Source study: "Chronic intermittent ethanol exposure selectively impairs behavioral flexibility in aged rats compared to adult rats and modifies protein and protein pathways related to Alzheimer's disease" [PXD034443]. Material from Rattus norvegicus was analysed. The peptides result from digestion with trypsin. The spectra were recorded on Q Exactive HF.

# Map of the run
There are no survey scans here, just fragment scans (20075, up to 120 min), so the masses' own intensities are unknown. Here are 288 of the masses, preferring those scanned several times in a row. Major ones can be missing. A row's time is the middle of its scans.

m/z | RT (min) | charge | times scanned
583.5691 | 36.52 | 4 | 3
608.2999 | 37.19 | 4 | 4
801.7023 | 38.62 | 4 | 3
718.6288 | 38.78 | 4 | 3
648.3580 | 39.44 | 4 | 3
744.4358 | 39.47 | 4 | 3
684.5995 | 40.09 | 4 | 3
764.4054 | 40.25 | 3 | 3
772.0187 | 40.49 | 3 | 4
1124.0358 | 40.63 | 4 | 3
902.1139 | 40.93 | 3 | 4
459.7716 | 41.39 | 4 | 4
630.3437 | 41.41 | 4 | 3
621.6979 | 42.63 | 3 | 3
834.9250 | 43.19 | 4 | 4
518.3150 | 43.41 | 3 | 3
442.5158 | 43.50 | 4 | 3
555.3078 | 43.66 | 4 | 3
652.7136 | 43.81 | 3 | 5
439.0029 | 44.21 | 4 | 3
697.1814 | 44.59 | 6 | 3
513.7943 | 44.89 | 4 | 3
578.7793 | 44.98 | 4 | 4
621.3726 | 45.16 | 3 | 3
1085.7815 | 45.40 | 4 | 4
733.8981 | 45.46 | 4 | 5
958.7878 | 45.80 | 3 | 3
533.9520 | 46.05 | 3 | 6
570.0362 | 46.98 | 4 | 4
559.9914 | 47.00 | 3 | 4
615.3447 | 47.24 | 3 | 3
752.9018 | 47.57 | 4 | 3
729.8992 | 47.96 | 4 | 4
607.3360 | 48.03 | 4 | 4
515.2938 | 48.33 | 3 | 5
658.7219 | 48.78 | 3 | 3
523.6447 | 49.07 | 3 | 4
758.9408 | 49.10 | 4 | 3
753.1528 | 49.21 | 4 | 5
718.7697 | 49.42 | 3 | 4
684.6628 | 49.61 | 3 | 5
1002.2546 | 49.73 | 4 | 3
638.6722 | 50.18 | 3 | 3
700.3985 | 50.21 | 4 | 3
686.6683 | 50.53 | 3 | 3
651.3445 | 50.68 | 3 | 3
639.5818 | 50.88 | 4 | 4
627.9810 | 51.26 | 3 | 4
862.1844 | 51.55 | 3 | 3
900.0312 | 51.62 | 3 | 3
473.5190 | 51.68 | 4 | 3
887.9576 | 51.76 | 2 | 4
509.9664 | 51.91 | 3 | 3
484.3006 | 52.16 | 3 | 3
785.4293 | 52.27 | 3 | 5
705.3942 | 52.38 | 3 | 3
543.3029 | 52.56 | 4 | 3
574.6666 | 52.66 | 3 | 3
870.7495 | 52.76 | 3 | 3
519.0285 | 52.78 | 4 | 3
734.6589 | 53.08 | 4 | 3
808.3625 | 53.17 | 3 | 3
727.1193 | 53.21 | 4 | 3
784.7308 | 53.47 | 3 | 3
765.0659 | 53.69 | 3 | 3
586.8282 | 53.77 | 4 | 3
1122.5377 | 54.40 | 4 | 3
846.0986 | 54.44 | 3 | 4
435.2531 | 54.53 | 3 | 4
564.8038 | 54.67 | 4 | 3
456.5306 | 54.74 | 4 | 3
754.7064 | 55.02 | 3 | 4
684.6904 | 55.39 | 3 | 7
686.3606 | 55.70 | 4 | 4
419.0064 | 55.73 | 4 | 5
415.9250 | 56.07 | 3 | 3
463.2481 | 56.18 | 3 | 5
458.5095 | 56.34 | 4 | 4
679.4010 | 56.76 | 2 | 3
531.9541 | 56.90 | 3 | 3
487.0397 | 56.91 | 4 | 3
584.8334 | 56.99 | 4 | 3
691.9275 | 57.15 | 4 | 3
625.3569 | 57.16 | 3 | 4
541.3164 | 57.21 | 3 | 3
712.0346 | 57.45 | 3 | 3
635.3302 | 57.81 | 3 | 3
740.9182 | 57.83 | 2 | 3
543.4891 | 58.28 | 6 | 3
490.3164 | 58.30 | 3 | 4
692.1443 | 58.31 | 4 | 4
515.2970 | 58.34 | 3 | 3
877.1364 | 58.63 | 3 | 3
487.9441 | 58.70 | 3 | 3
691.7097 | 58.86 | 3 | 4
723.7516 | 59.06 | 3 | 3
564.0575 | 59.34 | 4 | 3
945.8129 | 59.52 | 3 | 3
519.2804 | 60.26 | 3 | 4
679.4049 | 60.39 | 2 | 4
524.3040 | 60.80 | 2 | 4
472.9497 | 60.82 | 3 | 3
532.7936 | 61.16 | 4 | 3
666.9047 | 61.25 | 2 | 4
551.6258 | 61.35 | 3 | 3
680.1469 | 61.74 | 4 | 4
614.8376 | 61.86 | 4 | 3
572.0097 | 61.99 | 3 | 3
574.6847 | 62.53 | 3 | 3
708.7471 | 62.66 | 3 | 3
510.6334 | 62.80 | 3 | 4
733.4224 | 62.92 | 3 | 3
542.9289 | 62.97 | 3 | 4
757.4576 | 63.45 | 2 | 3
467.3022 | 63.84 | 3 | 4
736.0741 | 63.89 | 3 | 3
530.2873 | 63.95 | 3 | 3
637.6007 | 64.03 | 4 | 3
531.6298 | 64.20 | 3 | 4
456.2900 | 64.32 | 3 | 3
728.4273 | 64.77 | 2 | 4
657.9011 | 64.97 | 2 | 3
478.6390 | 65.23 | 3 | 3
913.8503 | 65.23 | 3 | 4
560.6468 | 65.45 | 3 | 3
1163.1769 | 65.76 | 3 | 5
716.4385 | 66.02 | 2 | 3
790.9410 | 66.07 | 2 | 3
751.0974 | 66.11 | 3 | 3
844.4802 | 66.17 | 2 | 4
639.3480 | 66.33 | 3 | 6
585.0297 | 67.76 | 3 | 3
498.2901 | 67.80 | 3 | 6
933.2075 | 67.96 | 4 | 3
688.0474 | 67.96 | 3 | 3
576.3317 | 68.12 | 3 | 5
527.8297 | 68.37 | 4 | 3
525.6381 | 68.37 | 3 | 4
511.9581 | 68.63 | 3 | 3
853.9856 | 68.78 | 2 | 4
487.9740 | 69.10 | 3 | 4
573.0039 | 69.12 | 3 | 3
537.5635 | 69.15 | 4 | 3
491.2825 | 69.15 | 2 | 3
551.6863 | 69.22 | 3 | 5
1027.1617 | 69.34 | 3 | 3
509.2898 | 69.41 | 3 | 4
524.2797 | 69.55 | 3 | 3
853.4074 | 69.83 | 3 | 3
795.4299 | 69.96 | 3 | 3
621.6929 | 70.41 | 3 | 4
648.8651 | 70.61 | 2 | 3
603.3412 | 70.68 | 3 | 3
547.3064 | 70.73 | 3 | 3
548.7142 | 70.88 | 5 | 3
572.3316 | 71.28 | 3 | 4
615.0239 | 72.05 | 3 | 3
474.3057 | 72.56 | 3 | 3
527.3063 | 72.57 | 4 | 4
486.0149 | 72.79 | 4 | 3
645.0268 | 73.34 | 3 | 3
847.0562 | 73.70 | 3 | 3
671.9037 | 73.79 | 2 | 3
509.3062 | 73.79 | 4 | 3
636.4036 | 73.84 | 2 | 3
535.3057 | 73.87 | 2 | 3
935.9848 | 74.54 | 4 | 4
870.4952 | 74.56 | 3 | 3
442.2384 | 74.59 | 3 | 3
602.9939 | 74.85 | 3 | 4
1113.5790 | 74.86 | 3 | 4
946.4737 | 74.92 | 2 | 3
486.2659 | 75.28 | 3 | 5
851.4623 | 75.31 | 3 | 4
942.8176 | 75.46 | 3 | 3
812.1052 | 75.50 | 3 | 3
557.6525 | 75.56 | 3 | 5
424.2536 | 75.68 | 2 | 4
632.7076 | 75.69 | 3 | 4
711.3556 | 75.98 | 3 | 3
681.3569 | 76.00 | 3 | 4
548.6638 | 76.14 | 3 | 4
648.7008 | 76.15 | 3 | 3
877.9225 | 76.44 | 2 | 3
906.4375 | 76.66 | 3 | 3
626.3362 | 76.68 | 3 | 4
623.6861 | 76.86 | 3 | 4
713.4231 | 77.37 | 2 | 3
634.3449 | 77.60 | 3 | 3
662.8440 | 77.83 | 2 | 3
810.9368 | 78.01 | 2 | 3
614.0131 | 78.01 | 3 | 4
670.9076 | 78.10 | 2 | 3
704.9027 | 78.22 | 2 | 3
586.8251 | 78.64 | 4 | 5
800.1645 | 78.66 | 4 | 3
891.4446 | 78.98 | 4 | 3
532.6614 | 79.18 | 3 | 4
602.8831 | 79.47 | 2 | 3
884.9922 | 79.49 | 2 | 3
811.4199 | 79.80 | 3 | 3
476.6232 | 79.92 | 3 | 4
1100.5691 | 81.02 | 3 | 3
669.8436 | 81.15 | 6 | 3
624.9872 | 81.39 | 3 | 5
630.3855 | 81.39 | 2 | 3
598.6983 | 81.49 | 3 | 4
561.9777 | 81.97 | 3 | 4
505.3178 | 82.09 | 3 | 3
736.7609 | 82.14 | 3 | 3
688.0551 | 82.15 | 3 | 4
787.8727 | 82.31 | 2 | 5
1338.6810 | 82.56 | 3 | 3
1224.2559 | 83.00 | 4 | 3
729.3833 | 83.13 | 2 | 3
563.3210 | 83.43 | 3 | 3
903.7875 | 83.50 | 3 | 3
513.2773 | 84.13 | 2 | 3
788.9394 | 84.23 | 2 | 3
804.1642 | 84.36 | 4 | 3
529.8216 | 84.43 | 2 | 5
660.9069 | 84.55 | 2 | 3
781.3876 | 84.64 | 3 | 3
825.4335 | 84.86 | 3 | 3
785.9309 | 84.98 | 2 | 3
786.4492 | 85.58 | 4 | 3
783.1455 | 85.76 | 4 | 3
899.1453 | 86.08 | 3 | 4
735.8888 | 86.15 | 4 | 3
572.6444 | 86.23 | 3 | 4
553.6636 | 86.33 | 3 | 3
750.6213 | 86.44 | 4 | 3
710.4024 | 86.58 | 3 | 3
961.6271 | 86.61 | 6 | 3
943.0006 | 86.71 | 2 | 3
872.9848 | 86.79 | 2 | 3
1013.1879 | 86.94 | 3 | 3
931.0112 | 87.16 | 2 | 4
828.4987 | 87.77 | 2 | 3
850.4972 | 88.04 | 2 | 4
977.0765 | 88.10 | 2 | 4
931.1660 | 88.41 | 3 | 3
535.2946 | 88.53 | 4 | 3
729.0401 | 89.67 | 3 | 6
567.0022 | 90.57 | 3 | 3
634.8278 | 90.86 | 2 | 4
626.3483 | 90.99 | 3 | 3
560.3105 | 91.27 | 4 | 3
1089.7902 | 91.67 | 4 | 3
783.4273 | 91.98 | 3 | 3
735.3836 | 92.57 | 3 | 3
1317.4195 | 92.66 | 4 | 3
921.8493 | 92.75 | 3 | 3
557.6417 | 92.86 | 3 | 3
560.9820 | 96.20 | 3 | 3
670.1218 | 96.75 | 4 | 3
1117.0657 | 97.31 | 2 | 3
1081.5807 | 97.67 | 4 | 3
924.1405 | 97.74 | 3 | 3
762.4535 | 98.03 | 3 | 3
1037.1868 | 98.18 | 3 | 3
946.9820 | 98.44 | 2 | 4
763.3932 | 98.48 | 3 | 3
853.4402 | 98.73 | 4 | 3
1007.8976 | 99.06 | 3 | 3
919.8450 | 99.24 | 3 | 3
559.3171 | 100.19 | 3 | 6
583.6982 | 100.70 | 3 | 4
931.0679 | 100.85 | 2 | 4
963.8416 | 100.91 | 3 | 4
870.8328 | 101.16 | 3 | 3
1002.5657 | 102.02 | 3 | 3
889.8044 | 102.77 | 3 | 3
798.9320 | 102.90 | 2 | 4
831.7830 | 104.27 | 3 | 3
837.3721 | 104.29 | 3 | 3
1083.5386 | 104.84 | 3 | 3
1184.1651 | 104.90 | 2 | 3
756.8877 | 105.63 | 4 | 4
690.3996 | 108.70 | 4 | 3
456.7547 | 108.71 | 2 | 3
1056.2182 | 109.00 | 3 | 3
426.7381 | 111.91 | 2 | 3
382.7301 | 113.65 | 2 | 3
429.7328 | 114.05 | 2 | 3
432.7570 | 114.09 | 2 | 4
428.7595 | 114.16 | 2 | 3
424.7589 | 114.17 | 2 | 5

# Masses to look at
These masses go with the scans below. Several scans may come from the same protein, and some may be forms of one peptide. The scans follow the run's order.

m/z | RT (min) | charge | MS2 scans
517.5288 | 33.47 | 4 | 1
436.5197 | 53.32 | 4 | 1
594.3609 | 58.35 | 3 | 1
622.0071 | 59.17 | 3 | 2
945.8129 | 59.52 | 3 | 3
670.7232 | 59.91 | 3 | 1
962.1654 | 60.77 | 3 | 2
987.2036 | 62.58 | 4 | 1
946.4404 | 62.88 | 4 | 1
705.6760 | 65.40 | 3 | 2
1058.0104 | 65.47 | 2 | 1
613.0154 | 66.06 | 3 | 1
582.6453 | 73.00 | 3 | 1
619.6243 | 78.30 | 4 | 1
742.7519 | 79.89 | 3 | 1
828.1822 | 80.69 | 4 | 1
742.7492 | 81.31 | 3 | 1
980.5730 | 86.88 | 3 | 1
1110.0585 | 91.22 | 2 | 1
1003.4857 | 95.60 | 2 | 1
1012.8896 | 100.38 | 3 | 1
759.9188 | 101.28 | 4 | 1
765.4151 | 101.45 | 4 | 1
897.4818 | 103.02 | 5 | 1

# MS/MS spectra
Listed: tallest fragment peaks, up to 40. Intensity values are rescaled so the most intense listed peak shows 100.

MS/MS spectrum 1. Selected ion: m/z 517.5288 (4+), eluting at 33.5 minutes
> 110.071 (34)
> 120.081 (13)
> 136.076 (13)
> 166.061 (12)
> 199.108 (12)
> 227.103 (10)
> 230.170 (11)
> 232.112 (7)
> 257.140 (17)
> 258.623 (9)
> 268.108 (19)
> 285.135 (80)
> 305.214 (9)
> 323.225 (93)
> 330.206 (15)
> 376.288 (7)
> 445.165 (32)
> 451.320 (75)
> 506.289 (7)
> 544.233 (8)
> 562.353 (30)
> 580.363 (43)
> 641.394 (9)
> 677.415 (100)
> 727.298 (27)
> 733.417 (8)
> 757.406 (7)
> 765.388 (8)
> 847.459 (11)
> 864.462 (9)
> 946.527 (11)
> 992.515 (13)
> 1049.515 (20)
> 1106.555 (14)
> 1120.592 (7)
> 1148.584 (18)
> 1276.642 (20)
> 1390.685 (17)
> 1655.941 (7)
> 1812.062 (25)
Likeliest peptide: (tmtpro)-FHC(cam)VGGSVQNPEK(tmtpro)
Reliability: near certain
Alternatives: none found
Peaks accounted for: imm(H) (110.071), imm(F) (120.081), internal PE-CO (199.108), internal PE (227.103), whole tag (305.214), y3-H2O²⁺ (330.206), y1 (451.320), y2-H2O (562.353), y2 (580.363), y3 (677.415), b7 (1049.515), a8 (1120.592), b8 (1148.584), b9 (1276.642), b10 (1390.685)

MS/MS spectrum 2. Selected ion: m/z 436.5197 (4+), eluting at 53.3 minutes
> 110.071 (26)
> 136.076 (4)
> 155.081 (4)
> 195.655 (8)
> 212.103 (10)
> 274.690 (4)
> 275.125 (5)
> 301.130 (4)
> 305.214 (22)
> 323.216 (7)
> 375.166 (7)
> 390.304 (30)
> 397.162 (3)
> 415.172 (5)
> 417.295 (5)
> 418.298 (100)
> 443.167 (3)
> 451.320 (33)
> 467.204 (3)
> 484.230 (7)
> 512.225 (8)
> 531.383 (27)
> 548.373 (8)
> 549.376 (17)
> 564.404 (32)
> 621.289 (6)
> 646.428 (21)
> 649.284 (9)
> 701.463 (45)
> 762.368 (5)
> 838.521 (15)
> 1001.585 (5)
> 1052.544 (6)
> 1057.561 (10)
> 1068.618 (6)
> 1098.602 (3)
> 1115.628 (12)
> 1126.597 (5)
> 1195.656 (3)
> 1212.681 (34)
Likeliest peptide: (tmtpro)-ILPNYHHLK(tmtpro)
Reliability: near certain
Alternatives: none found
Peaks accounted for: imm(H) (110.071), imm(Y) (136.076), internal PN (212.103), internal HH (275.125), internal YH (301.130), whole tag (305.214), internal PNY (375.166), a1 (390.304), internal NYH (415.172), b1 (418.298), y1 (451.320), internal PNYH (512.225), b2 (531.383), y2 (564.404), internal PNYHH (649.284), y3 (701.463), internal PNYHHL (762.368), y4 (838.521), y5 (1001.585), y6-NH3 (1098.602), y6 (1115.628), y7-NH3 (1195.656), y7 (1212.681)

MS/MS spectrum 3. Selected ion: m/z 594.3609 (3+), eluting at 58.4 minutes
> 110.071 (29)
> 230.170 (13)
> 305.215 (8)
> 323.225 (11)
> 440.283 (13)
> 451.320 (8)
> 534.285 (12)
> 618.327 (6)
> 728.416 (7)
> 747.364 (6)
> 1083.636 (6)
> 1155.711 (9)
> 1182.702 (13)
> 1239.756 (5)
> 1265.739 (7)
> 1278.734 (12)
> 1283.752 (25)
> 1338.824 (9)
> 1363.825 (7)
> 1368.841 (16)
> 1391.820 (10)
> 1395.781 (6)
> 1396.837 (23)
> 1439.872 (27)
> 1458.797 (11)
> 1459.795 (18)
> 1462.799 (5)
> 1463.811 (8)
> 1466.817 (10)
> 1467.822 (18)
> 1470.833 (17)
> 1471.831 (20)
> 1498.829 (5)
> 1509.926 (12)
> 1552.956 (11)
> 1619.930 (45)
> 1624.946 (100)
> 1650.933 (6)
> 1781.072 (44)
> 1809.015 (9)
Likeliest peptide: unidentified

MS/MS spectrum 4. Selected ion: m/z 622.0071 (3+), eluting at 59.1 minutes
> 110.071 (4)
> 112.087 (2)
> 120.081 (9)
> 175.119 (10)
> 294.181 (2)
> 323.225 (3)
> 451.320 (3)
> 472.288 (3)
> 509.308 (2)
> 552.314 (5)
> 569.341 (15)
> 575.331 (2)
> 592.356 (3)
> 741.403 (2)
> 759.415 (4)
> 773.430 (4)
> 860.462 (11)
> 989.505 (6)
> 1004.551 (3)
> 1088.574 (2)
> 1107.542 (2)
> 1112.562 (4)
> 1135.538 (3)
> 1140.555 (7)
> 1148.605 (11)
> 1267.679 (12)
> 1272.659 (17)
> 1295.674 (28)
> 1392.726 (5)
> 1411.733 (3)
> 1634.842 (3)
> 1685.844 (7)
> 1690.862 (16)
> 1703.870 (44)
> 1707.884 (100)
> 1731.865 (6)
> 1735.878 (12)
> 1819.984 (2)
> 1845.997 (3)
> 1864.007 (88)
Likeliest peptide: (tmtpro)-MRPSVESGFPPVTR
Reliability: near certain
Alternatives: none found
Peaks accounted for: imm(R-NH3) (112.087), imm(F) (120.081), y1 (175.119), internal PPV (294.181), y4 (472.288), y5-NH3 (552.314), y5 (569.341), b2-NH3 (575.331), b2 (592.356), b4-NH3 (759.415), y7 (773.430), y8 (860.462), y9 (989.505), b6 (1004.551), y10 (1088.574), b8 (1148.605), a9 (1267.679), y12 (1272.659), b9 (1295.674), b10 (1392.726), y13-NH3 (1411.733), parent (1864.007)

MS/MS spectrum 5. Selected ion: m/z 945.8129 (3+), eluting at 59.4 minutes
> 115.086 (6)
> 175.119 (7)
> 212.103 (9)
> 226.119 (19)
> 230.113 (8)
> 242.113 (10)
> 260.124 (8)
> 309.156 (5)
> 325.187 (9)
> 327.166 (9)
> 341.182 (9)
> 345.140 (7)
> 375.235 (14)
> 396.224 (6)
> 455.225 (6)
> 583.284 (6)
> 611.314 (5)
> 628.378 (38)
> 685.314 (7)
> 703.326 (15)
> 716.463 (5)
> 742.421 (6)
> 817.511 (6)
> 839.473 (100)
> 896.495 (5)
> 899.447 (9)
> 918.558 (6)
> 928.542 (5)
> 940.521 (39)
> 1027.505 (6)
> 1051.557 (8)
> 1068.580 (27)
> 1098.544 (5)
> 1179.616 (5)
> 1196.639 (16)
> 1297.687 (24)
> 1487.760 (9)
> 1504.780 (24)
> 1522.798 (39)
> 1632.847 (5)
Likeliest peptide: no peptide assigned

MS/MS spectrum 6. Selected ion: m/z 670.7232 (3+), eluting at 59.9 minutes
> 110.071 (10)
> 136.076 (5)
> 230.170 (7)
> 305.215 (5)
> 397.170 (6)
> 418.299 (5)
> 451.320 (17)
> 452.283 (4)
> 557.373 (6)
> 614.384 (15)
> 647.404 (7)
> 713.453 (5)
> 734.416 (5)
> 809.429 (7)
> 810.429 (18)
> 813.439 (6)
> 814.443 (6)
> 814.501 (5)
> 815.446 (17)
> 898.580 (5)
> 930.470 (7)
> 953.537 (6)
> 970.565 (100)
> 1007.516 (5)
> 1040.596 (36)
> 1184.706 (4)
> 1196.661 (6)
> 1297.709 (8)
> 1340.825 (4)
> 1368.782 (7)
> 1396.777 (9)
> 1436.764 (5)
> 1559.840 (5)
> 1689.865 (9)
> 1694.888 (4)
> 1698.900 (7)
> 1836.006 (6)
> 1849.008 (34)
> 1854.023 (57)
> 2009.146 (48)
Likeliest peptide: (tmtpro)-LRPPSDPETVYK(tmtpro)
Reliability: near certain
Alternatives: none found
Peaks accounted for: imm(Y) (136.076), whole tag (305.215), internal PPSD (397.170), b1 (418.299), y1 (451.320), b2-NH3 (557.373), y2 (614.384), y3 (713.453), y4 (814.501), b6-NH3 (953.537), b6 (970.565), y6 (1040.596), b8 (1196.661), b9 (1297.709), a10 (1368.782), b10 (1396.777), y10 (1436.764), b11 (1559.840)

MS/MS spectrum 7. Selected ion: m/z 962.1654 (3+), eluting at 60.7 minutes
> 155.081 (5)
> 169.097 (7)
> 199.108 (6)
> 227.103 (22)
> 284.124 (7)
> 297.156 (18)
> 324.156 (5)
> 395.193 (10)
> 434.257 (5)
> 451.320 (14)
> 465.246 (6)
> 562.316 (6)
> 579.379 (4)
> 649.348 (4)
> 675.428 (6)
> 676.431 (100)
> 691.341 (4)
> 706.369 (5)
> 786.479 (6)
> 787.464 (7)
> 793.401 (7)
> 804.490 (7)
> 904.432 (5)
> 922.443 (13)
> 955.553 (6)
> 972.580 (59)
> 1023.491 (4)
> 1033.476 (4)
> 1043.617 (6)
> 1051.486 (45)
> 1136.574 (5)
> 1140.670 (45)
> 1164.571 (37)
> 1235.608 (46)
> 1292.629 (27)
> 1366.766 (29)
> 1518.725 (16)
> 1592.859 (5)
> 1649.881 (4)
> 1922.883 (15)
Likeliest peptide: (tmtpro)-EQSGSEELAGPEPEPAPAQPQK(tmtpro)
Reliability: near certain
Alternatives: none found
Peaks accounted for: internal GP (155.081), internal PA (169.097), internal PE-CO (199.108), internal PE (227.103), internal GPE (284.124), internal PAQ (297.156), internal PEP (324.156), internal PEPA (395.193), b1 (434.257), y1 (451.320), internal PAPAQ (465.246), b2 (562.316), y2 (579.379), b3 (649.348), y3 (676.431), b4 (706.369), y4-H2O (786.479), y4-NH3 (787.464), b5 (793.401), y4 (804.490), b6-H2O (904.432), b6 (922.443), y6-NH3 (955.553), y6 (972.580), a7 (1023.491), b7-H2O (1033.476), y7 (1043.617), b7 (1051.486), a8 (1136.574), y8 (1140.670), b8 (1164.571), b9 (1235.608), b10 (1292.629), y10 (1366.766), b12 (1518.725), y12 (1592.859), y13 (1649.881)

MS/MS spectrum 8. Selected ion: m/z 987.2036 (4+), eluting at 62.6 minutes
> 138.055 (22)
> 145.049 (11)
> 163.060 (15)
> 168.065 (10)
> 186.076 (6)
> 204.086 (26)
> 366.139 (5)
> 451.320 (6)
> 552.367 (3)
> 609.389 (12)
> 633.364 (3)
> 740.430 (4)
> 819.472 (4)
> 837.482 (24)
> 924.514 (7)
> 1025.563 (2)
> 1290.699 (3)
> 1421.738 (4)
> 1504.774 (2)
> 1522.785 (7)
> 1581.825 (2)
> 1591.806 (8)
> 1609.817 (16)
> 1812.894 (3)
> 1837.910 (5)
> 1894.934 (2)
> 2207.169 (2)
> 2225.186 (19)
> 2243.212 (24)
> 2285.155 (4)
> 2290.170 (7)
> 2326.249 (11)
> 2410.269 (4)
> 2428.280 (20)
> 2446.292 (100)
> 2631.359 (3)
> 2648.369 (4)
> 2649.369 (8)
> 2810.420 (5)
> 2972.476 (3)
Likeliest peptide: (tmtpro)-RGDLNIN(HexNAc2Hex8)MTSPMGTK(tmtpro)
Reliability: very likely
Alternatives: none found
Peaks accounted for: oxonium HexNAc fragment (138.055), oxonium HexNAc-2H2O (168.065), oxonium HexNAc-H2O (186.076), oxonium HexNAc (204.086), oxonium HexHexNAc (366.139), y1 (451.320), y2 (552.367), y3 (609.389), b3 (633.364), y4 (740.430), y5-H2O (819.472), y5 (837.482), y6 (924.514), y7 (1025.563), Y0 (2243.212), Y1 (2446.292), Y2 (2649.369)

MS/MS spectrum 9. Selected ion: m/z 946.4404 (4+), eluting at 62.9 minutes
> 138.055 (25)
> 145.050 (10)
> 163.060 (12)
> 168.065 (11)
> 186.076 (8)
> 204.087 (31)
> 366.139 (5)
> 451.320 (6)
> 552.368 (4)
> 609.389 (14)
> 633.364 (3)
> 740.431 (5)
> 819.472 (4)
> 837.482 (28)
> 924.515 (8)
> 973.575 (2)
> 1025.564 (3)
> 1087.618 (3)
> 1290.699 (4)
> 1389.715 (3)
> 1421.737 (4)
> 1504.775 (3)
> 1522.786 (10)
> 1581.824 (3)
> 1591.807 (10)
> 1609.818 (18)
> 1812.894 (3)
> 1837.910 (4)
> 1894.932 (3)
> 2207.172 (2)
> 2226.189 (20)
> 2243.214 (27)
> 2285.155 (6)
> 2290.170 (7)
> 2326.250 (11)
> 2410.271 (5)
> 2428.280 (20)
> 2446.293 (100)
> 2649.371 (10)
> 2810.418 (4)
Likeliest peptide: unidentified

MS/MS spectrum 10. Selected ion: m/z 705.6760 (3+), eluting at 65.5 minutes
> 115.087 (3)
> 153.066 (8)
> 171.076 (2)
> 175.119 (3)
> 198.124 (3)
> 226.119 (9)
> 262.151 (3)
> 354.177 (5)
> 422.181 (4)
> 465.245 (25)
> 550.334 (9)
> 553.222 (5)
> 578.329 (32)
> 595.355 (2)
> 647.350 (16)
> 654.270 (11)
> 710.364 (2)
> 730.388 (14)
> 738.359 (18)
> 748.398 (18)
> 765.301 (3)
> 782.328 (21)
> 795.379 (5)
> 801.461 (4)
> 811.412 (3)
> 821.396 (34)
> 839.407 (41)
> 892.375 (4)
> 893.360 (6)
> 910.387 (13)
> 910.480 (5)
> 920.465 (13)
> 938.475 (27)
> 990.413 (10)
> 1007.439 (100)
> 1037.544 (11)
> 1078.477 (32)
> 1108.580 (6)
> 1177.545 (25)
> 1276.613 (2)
Likeliest peptide: (tmtpro)-C(cam)IC(cam)TVVAPQQTMC(cam)SR
Reliability: near certain
Alternatives: none found
Peaks accounted for: y1 (175.119), internal PQ-CO (198.124), internal PQ (226.119), y2 (262.151), internal PQQ (354.177), y3 (422.181), b1 (465.245), a2 (550.334), y4 (553.222), b2 (578.329), y5 (654.270), a3 (710.364), b3 (738.359), y6-NH3 (765.301), y6 (782.328), a4 (811.412), b4-H2O (821.396), b4 (839.407), y7-H2O (892.375), y7-NH3 (893.360), y7 (910.387), a5 (910.480), b5-H2O (920.465), b5 (938.475), y8-NH3 (990.413), y8 (1007.439), b6 (1037.544), y9 (1078.477), b7 (1108.580), y10 (1177.545), y11 (1276.613)

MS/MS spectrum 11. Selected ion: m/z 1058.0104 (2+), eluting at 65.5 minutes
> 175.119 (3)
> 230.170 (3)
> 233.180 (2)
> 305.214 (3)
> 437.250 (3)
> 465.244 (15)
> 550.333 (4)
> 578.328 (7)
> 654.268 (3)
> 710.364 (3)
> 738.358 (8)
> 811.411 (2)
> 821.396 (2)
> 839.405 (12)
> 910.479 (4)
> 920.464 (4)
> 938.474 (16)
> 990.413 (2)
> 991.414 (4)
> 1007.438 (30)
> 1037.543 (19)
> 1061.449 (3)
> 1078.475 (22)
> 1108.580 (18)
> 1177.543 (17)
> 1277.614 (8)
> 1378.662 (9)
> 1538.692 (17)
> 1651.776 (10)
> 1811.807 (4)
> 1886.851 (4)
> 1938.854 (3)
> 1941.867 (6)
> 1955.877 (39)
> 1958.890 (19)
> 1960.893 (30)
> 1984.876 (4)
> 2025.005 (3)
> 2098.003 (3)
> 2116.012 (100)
Same neutral mass as scan 10, in a different charge state and at about the same time. Shared peaks include scan 10's b5, b6, b7, y1, y5, y8, y9 and y10.
Likeliest peptide: (tmtpro)-C(cam)IC(cam)TVVAPQQTMC(cam)SR
Reliability: near certain
Alternatives: none found
Peaks accounted for: y1 (175.119), whole tag (305.214), a1 (437.250), b1 (465.244), a2 (550.333), b2 (578.328), y5 (654.268), a3 (710.364), b3 (738.358), a4 (811.411), b4-H2O (821.396), b4 (839.405), a5 (910.479), b5-H2O (920.464), b5 (938.474), y8-NH3 (990.413), y8 (1007.438), b6 (1037.543), y9-NH3 (1061.449), y9 (1078.475), b7 (1108.580), y10 (1177.543)

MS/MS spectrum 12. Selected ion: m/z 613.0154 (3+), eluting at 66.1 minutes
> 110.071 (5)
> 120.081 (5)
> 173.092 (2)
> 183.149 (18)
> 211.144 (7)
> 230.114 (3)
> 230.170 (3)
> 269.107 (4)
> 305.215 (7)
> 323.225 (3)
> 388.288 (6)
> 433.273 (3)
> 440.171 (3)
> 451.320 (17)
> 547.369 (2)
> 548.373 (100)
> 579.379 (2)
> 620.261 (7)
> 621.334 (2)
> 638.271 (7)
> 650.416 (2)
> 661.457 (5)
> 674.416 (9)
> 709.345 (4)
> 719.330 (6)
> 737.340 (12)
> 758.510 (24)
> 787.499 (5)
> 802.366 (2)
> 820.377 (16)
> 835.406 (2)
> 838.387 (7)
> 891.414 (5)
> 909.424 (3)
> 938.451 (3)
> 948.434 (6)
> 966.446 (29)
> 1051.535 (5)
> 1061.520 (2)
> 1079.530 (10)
Likeliest peptide: MHGGGPTVTAGLPLPK(tmtpro)
Reliability: near certain
Alternatives: none found
Peaks accounted for: imm(H) (110.071), internal TA (173.092), internal LP-CO (183.149), internal LP (211.144), internal TAG (230.114), b2 (269.107), whole tag (305.215), b5 (440.171), y1 (451.320), y2 (548.373), b7-H2O (620.261), b7 (638.271), y3 (661.457), a8 (709.345), b8-H2O (719.330), b8 (737.340), y4 (758.510), b9-H2O (820.377), b9 (838.387), b10-H2O (891.414), b10 (909.424), a11 (938.451), b11-H2O (948.434), b11 (966.446), a12 (1051.535), b12-H2O (1061.520), b12 (1079.530)

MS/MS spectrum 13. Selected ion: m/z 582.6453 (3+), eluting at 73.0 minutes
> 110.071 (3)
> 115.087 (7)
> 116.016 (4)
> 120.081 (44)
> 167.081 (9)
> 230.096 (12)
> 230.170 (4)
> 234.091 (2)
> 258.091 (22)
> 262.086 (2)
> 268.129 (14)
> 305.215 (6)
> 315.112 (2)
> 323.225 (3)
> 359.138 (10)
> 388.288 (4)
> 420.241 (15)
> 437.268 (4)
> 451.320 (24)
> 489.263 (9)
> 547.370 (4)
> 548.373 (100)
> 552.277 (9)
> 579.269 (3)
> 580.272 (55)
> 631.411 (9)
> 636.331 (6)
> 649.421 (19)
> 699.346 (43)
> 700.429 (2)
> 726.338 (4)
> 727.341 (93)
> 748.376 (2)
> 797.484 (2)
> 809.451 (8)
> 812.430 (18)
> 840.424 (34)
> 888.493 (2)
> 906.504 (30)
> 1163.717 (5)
Likeliest peptide: (tmtpro)-DC(cam)FIPC(cam)TPK(tmtpro)
Reliability: near certain
Alternatives: none found
Peaks accounted for: imm(F) (120.081), internal PC(cam)-CO (230.096), internal C(cam)T-CO (234.091), internal PC(cam) (258.091), internal C(cam)T (262.086), whole tag (305.215), internal PC(cam)T (359.138), b1 (420.241), y1 (451.320), y2 (548.373), a2 (552.277), b2 (580.272), y3-H2O (631.411), y3 (649.421), a3 (699.346), b3 (727.341), y4 (809.451), a4 (812.430), b4 (840.424), y5-H2O (888.493), y5 (906.504)

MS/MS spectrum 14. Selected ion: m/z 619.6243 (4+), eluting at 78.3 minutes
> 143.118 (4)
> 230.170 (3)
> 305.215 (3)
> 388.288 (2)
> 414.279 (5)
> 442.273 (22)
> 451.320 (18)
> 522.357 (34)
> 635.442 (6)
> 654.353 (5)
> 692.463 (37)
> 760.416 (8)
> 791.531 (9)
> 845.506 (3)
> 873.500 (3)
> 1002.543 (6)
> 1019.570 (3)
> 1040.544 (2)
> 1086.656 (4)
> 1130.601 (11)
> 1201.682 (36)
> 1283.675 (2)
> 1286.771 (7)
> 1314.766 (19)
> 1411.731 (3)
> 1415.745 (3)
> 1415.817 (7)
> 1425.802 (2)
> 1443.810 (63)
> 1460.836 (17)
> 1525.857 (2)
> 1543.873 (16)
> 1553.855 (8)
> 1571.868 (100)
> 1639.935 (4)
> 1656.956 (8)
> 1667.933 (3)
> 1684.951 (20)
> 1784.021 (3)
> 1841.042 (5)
Likeliest peptide: (tmtpro)-HPDK(tmtpro)DLEQLVGIAK(tmtpro)
Reliability: near certain
Alternatives: none found
Peaks accounted for: whole tag (305.215), a1 (414.279), b1 (442.273), y1 (451.320), y2 (522.357), y3 (635.442), b3 (654.353), y4 (692.463), internal PDK(tmtpro)D (760.416), y5 (791.531), internal PDK(tmtpro)DL (873.500), internal PDK(tmtpro)DLE (1002.543), b4 (1086.656), b5 (1201.682), a6 (1286.771), b6 (1314.766), a7 (1415.817), b7-H2O (1425.802), b7 (1443.810), a8 (1543.873), b8-H2O (1553.855), b8 (1571.868), a9 (1656.956), b9-NH3 (1667.933), b9 (1684.951), b10 (1784.021), b11 (1841.042)

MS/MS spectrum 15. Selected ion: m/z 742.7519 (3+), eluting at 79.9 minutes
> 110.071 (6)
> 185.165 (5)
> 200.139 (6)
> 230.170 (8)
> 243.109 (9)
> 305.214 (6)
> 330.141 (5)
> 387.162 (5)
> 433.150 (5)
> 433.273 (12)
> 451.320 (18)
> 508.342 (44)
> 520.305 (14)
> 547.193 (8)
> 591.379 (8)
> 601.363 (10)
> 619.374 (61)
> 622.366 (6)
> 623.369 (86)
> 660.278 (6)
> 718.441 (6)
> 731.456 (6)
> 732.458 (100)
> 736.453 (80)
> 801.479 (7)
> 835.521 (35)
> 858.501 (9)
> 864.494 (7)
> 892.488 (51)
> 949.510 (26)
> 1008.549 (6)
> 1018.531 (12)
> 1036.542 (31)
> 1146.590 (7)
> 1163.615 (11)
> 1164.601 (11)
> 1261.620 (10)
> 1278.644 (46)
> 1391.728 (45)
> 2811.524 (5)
Likeliest peptide: (tmtpro)-QSVLC(cam)GSQNIVLN(deam)GK(tmtpro)
Reliability: near certain
Alternatives: none found
Peaks accounted for: internal QN (243.109), whole tag (305.214), internal SQN (330.141), internal GSQN (387.162), internal C(cam)GSQ (433.150), b1 (433.273), y1 (451.320), y2 (508.342), b2 (520.305), a3 (591.379), b3-H2O (601.363), b3 (619.374), y3 (623.369), y4-H2O (718.441), b4 (732.458), y4 (736.453), y5 (835.521), a5 (864.494), b5 (892.488), b6 (949.510), a7 (1008.549), b7-H2O (1018.531), b7 (1036.542), b8-H2O (1146.590), b8 (1164.601), b9-NH3 (1261.620), b9 (1278.644), b10 (1391.728)

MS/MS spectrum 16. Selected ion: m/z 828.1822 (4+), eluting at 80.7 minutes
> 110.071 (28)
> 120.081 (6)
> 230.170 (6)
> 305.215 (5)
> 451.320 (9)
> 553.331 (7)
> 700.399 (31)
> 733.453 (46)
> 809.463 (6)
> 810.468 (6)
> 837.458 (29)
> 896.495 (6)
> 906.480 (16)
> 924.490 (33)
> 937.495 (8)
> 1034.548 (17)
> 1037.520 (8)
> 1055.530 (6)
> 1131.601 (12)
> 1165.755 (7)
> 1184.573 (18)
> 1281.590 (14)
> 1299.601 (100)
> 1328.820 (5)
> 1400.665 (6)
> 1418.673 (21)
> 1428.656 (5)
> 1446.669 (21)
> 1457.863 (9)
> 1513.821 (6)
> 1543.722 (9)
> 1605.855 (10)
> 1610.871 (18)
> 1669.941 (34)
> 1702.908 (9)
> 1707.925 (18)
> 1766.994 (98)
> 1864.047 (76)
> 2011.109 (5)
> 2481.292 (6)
Likeliest peptide: (tmtpro)-FTFHSMEDFPPPDEYK(tmtpro)PGQK(tmtpro)
Reliability: near certain
Alternatives: none found
Peaks accounted for: imm(H) (110.071), imm(F) (120.081), whole tag (305.215), y1 (451.320), b2 (553.331), b3 (700.399), y4 (733.453), a4 (809.463), b4 (837.458), a5 (896.495), b5-H2O (906.480), b5 (924.490), internal PDEYK(tmtpro) (937.495), internal PPDEYK(tmtpro) (1034.548), b6-H2O (1037.520), b6 (1055.530), y5 (1165.755), b7 (1184.573), b8-H2O (1281.590), b8 (1299.601), y6 (1328.820), a9 (1418.673), b9-H2O (1428.656), b9 (1446.669), y7 (1457.863), b10 (1543.722), y9 (1669.941), y10 (1766.994), y11 (1864.047), y12 (2011.109)

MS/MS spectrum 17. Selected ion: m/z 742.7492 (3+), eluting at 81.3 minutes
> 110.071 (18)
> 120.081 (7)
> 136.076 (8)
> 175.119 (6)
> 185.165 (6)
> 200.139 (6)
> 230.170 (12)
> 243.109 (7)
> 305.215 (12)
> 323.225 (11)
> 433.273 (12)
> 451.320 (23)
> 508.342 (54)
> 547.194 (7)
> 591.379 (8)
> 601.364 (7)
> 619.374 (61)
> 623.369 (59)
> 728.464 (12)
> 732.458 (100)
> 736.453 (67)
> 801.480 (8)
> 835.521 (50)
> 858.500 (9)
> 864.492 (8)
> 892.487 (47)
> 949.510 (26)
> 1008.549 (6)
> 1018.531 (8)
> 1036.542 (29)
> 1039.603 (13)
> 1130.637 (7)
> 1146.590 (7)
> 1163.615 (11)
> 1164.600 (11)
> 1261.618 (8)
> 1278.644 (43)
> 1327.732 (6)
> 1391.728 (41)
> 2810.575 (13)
Same precursor as scan 15. The peaks in common include scan 15's b8, b9, b10, y1, y2, y3, y4 and y5.
Likeliest peptide: (tmtpro)-QSVLC(cam)GSQNIVLN(deam)GK(tmtpro)
Reliability: near certain
Alternatives: none found
Peaks accounted for: internal QN (243.109), whole tag (305.215), b1 (433.273), y1 (451.320), y2 (508.342), a3 (591.379), b3-H2O (601.364), b3 (619.374), y3 (623.369), b4 (732.458), y4 (736.453), y5 (835.521), a5 (864.492), b5 (892.487), b6 (949.510), a7 (1008.549), b7-H2O (1018.531), b7 (1036.542), b8-H2O (1146.590), b8 (1164.600), b9-NH3 (1261.618), b9 (1278.644), b10 (1391.728)

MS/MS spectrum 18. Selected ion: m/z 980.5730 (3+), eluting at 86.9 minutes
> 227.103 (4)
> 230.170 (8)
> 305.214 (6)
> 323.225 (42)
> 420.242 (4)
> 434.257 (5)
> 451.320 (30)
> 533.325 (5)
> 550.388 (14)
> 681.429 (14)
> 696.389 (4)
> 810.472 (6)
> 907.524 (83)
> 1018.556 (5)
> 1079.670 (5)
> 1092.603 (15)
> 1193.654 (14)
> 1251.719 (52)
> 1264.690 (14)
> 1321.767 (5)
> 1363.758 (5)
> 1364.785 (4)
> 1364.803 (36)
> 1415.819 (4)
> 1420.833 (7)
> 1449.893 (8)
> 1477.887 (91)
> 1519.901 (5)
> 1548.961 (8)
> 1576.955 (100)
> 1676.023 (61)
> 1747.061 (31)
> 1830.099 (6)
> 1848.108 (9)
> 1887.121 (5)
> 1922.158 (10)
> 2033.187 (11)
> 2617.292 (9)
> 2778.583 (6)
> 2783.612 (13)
Likeliest peptide: (tmtpro)-EVNK(tmtpro)GDILVVATGQPEMVK(tmtpro)
Reliability: near certain
Alternatives: none found
Peaks accounted for: internal PE (227.103), whole tag (305.214), b1 (434.257), y1 (451.320), b2 (533.325), y2 (550.388), y3 (681.429), y4 (810.472), y5 (907.524), y6-NH3 (1018.556), b4 (1079.670), y7 (1092.603), y8 (1193.654), b6 (1251.719), y9 (1264.690), y10 (1363.758), b7 (1364.803), a8 (1449.893), b8 (1477.887), a9 (1548.961), b9 (1576.955), b10 (1676.023), b11 (1747.061), b12-H2O (1830.099), b12 (1848.108), b13-H2O (1887.121), b14 (2033.187)

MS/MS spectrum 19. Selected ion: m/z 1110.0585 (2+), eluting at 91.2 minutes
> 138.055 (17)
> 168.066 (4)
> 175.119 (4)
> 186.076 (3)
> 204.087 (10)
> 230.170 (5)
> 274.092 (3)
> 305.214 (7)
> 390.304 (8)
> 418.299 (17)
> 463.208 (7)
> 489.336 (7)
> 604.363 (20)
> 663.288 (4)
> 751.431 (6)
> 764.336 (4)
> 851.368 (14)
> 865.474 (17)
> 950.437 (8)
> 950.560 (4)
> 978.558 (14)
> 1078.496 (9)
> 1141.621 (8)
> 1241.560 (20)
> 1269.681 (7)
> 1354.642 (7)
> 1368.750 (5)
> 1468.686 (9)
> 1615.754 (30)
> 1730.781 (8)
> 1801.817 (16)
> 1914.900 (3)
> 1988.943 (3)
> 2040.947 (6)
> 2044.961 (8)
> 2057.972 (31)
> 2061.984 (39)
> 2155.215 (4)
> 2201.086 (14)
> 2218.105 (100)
Likeliest peptide: (tmtpro)-LADFNIYQVSTAEQC(cam)R
Reliability: near certain
Alternatives: none found
Peaks accounted for: y1 (175.119), whole tag (305.214), a1 (390.304), b1 (418.299), y3 (463.208), b2 (489.336), b3 (604.363), y5 (663.288), b4 (751.431), y6 (764.336), y7 (851.368), b5 (865.474), y8 (950.437), a6 (950.560), b6 (978.558), y9 (1078.496), b7 (1141.621), y10 (1241.560), b8 (1269.681), y11 (1354.642), b9 (1368.750), y12 (1468.686), y13 (1615.754), y14 (1730.781), y15 (1801.817)

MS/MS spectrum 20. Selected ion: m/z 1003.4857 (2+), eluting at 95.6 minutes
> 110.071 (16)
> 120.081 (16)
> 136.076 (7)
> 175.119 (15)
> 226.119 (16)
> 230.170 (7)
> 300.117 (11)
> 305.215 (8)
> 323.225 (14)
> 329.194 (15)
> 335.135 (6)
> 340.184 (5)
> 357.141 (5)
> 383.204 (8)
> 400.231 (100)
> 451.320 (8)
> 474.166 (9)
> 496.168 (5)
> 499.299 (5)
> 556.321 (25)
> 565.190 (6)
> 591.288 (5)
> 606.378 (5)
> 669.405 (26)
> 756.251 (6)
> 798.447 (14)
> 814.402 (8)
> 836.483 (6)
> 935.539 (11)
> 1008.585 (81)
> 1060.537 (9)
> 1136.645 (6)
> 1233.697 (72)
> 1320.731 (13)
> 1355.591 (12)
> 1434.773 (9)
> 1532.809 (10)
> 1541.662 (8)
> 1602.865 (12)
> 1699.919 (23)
Likeliest peptide: (ac)-MENGPDSPQPLELGVPAGR
Reliability: near certain
Alternatives: none found
Peaks accounted for: y1 (175.119), internal PQ (226.119), internal PDS (300.117), internal PLE (340.184), internal GPDS (357.141), y4-NH3 (383.204), y4 (400.231), b4 (474.166), y5 (499.299), y6 (556.321), y7 (669.405), b7-NH3 (756.251), y8 (798.447), y10 (1008.585), y11 (1136.645), y12 (1233.697), y13 (1320.731), y15 (1532.809)

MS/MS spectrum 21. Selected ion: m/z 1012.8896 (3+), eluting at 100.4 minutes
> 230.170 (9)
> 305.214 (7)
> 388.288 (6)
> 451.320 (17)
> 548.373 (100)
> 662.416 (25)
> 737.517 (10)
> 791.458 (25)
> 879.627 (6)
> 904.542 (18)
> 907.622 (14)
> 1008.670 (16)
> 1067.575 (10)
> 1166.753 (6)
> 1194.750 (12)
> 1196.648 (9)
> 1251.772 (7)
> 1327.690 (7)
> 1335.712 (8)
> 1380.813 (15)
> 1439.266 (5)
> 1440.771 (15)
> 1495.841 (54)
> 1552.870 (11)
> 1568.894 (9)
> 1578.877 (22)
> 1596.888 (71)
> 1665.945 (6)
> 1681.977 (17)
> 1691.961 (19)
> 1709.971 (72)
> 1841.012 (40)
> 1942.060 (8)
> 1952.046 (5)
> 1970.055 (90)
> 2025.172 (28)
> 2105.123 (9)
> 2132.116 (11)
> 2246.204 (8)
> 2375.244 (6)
Likeliest peptide: (tmtpro)-K(tmtpro)GITWGEDTLMEYLENPK(tmtpro)
Reliability: near certain
Alternatives: none found
Peaks accounted for: whole tag (305.214), y1 (451.320), y2 (548.373), y3 (662.416), b1 (737.517), y4 (791.458), a3 (879.627), y5 (904.542), b3 (907.622), b4 (1008.670), a5 (1166.753), b5 (1194.750), y7 (1196.648), b6 (1251.772), y8 (1327.690), b7 (1380.813), y9 (1440.771), b8 (1495.841), a9 (1568.894), b9-H2O (1578.877), b9 (1596.888), a10 (1681.977), b10-H2O (1691.961), b10 (1709.971), b11 (1841.012), a12 (1942.060), b12-H2O (1952.046), b12 (1970.055), b14 (2246.204), b15 (2375.244)

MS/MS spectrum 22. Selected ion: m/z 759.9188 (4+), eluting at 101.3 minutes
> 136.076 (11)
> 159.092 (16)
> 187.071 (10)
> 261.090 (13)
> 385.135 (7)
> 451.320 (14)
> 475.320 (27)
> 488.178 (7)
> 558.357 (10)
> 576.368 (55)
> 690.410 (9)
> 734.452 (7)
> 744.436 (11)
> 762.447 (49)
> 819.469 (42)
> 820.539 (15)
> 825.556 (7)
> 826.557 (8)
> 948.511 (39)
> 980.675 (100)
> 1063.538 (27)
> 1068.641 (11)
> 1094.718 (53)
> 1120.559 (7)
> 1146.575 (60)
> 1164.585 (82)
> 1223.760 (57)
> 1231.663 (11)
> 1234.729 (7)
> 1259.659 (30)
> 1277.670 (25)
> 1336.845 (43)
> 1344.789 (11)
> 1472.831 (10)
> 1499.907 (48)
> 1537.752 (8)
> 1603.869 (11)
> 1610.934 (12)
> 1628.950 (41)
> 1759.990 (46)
Likeliest peptide: (tmtpro)-GITWGEDTLMEYLENPK(tmtpro)K(tmtpro)
Reliability: near certain
Alternatives: none found
Peaks accounted for: imm(Y) (136.076), imm(W) (159.092), internal GE (187.071), internal ME (261.090), y1 (451.320), b2 (475.320), internal WGED (488.178), b3-H2O (558.357), b3 (576.368), a4 (734.452), b4-H2O (744.436), b4 (762.447), b5 (819.469), b6 (948.511), y3 (980.675), b7 (1063.538), y4 (1094.718), b8-H2O (1146.575), b8 (1164.585), y5 (1223.760), b9-H2O (1259.659), b9 (1277.670), y6 (1336.845), y7 (1499.907), b11 (1537.752), y8-H2O (1610.934), y8 (1628.950), y9 (1759.990)

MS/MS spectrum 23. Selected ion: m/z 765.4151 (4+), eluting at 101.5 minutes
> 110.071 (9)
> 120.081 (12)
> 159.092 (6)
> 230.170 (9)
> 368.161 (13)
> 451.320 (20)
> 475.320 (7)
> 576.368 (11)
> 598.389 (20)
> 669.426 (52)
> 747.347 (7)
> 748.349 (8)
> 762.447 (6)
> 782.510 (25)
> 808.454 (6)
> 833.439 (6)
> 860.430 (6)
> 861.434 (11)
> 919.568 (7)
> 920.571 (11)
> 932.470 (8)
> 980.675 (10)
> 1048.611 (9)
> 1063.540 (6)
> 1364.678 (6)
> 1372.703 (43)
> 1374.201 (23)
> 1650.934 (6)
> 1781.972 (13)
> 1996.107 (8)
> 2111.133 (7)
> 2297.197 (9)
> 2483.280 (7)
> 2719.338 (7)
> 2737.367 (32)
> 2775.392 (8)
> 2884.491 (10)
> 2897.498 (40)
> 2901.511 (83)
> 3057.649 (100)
Compared with scan 22, this peptide measures about 21.99 Da heavier. Recurring here: scan 22's b2, b3, b4, b7, y1 and y3. Shifted by that mass: scan 22's y8 to 1650.934, y9 to 1781.972.
Likeliest peptide: (tmtpro)-GITWGEDTLMEYLENPK(tmtpro)K(tmtpro) with a sodium ion in place of a proton (+21.982 Da); the site is not settled
Reliability: very likely
Alternatives: none found
Peaks accounted for: imm(W) (159.092), y1 (451.320), b2 (475.320), b3 (576.368), b4 (762.447), y3 (980.675), b7 (1063.540), y8 (1650.934), y9 (1781.972), y11 (1996.107), y12 (2111.133), y14 (2297.197), y15 (2483.280)

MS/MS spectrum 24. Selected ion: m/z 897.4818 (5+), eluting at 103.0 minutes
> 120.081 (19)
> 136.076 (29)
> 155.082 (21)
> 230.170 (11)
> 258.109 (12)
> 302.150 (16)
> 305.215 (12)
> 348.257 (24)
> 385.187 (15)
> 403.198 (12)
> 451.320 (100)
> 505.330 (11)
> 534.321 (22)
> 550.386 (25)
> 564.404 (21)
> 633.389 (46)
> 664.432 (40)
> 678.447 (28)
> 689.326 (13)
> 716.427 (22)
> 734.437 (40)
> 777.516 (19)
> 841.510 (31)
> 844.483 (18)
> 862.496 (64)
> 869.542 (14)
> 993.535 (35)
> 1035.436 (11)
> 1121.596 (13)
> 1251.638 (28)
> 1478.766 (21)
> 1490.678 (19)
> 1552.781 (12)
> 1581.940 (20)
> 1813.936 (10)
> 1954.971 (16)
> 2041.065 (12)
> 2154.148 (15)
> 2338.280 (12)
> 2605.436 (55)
Likeliest peptide: (tmtpro)-TQVTQMQEQVPGFTPGLAILQVGDRDDSNLYINVK(tmtpro)
Reliability: very likely
Alternatives: none found
Peaks accounted for: imm(F) (120.081), imm(Y) (136.076), internal PG (155.082), internal QE (258.109), internal PGF (302.150), whole tag (305.215), internal PGFT (403.198), y1 (451.320), b2 (534.321), y2 (550.386), b3 (633.389), y3 (664.432), b4-H2O (716.427), b4 (734.437), y4 (777.516), b5-H2O (844.483), b5 (862.496), b6 (993.535), b7 (1121.596)

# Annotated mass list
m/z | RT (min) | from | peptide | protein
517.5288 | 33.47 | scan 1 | (tmtpro)-FHC(cam)VGGSVQNPEK(tmtpro) | Pcsk2
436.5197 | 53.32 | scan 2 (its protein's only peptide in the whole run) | (tmtpro)-ILPNYHHLK(tmtpro) | Dctn6 (rests on one peptide)
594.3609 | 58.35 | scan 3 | unknown | -
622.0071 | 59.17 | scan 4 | (tmtpro)-MRPSVESGFPPVTR | Shank2
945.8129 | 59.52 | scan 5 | unknown | -
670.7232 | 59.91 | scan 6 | (tmtpro)-LRPPSDPETVYK(tmtpro) | Mindy2
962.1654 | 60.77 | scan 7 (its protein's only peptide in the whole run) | (tmtpro)-EQSGSEELAGPEPEPAPAQPQK(tmtpro) | Zfp512 (rests on one peptide)
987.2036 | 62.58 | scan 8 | (tmtpro)-RGDLNIN(HexNAc2Hex8)MTSPMGTK(tmtpro) | Pcsk2
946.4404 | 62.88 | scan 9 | unknown | -
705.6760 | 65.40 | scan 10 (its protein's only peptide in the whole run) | (tmtpro)-C(cam)IC(cam)TVVAPQQTMC(cam)SR | Olfm1 (rests on one peptide)
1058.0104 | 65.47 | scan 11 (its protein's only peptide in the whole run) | (tmtpro)-C(cam)IC(cam)TVVAPQQTMC(cam)SR | Olfm1 (rests on one peptide)
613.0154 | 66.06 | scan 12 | MHGGGPTVTAGLPLPK(tmtpro) | Mthfd1
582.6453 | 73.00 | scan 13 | (tmtpro)-DC(cam)FIPC(cam)TPK(tmtpro) | Mthfd1
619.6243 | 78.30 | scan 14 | (tmtpro)-HPDK(tmtpro)DLEQLVGIAK(tmtpro) | Slc8a2
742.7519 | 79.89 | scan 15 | (tmtpro)-QSVLC(cam)GSQNIVLN(deam)GK(tmtpro) | Dctn5
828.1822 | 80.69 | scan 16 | (tmtpro)-FTFHSMEDFPPPDEYK(tmtpro)PGQK(tmtpro) | Wipf3
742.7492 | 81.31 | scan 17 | (tmtpro)-QSVLC(cam)GSQNIVLN(deam)GK(tmtpro) | Dctn5
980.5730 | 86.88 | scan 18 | (tmtpro)-EVNK(tmtpro)GDILVVATGQPEMVK(tmtpro) | Mthfd1
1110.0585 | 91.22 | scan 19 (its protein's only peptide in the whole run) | (tmtpro)-LADFNIYQVSTAEQC(cam)R | Bltp3b (rests on one peptide)
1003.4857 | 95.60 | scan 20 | (ac)-MENGPDSPQPLELGVPAGR | Mindy2
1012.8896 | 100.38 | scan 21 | (tmtpro)-K(tmtpro)GITWGEDTLMEYLENPK(tmtpro) | Cycs
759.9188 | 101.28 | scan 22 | (tmtpro)-GITWGEDTLMEYLENPK(tmtpro)K(tmtpro) | Cycs
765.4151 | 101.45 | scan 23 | (tmtpro)-GITWGEDTLMEYLENPK(tmtpro)K(tmtpro) + a sodium ion in place of a proton (+21.982 Da) (site open) | Cycs
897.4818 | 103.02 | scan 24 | (tmtpro)-TQVTQMQEQVPGFTPGLAILQVGDRDDSNLYINVK(tmtpro) | Mthfd1

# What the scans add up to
- Scans 1 and 8: 2 peptides of Neuroendocrine convertase 2 (Pcsk2, P28841). These scans cover residues 465-477 and 517-531 of its 637 residues.
- Scans 6 and 20: 2 peptides of Ubiquitin carboxyl-terminal hydrolase (Mindy2, A0ABK0M6W4). These scans cover residues 1-19 and 471-482 of its 623 residues.
- Scans 12, 13, 18 and 24: 4 peptides of C-1-tetrahydrofolate synthase, cytoplasmic (Mthfd1, P27653). These scans cover residues 22-56, 142-150, 205-223 and 706-721 of its 935 residues.
- Scans 21, 22 and 23: 2 peptides of Cytochrome c, somatic (Cycs, P62898). These scans cover residues 56-74 of its 105 residues.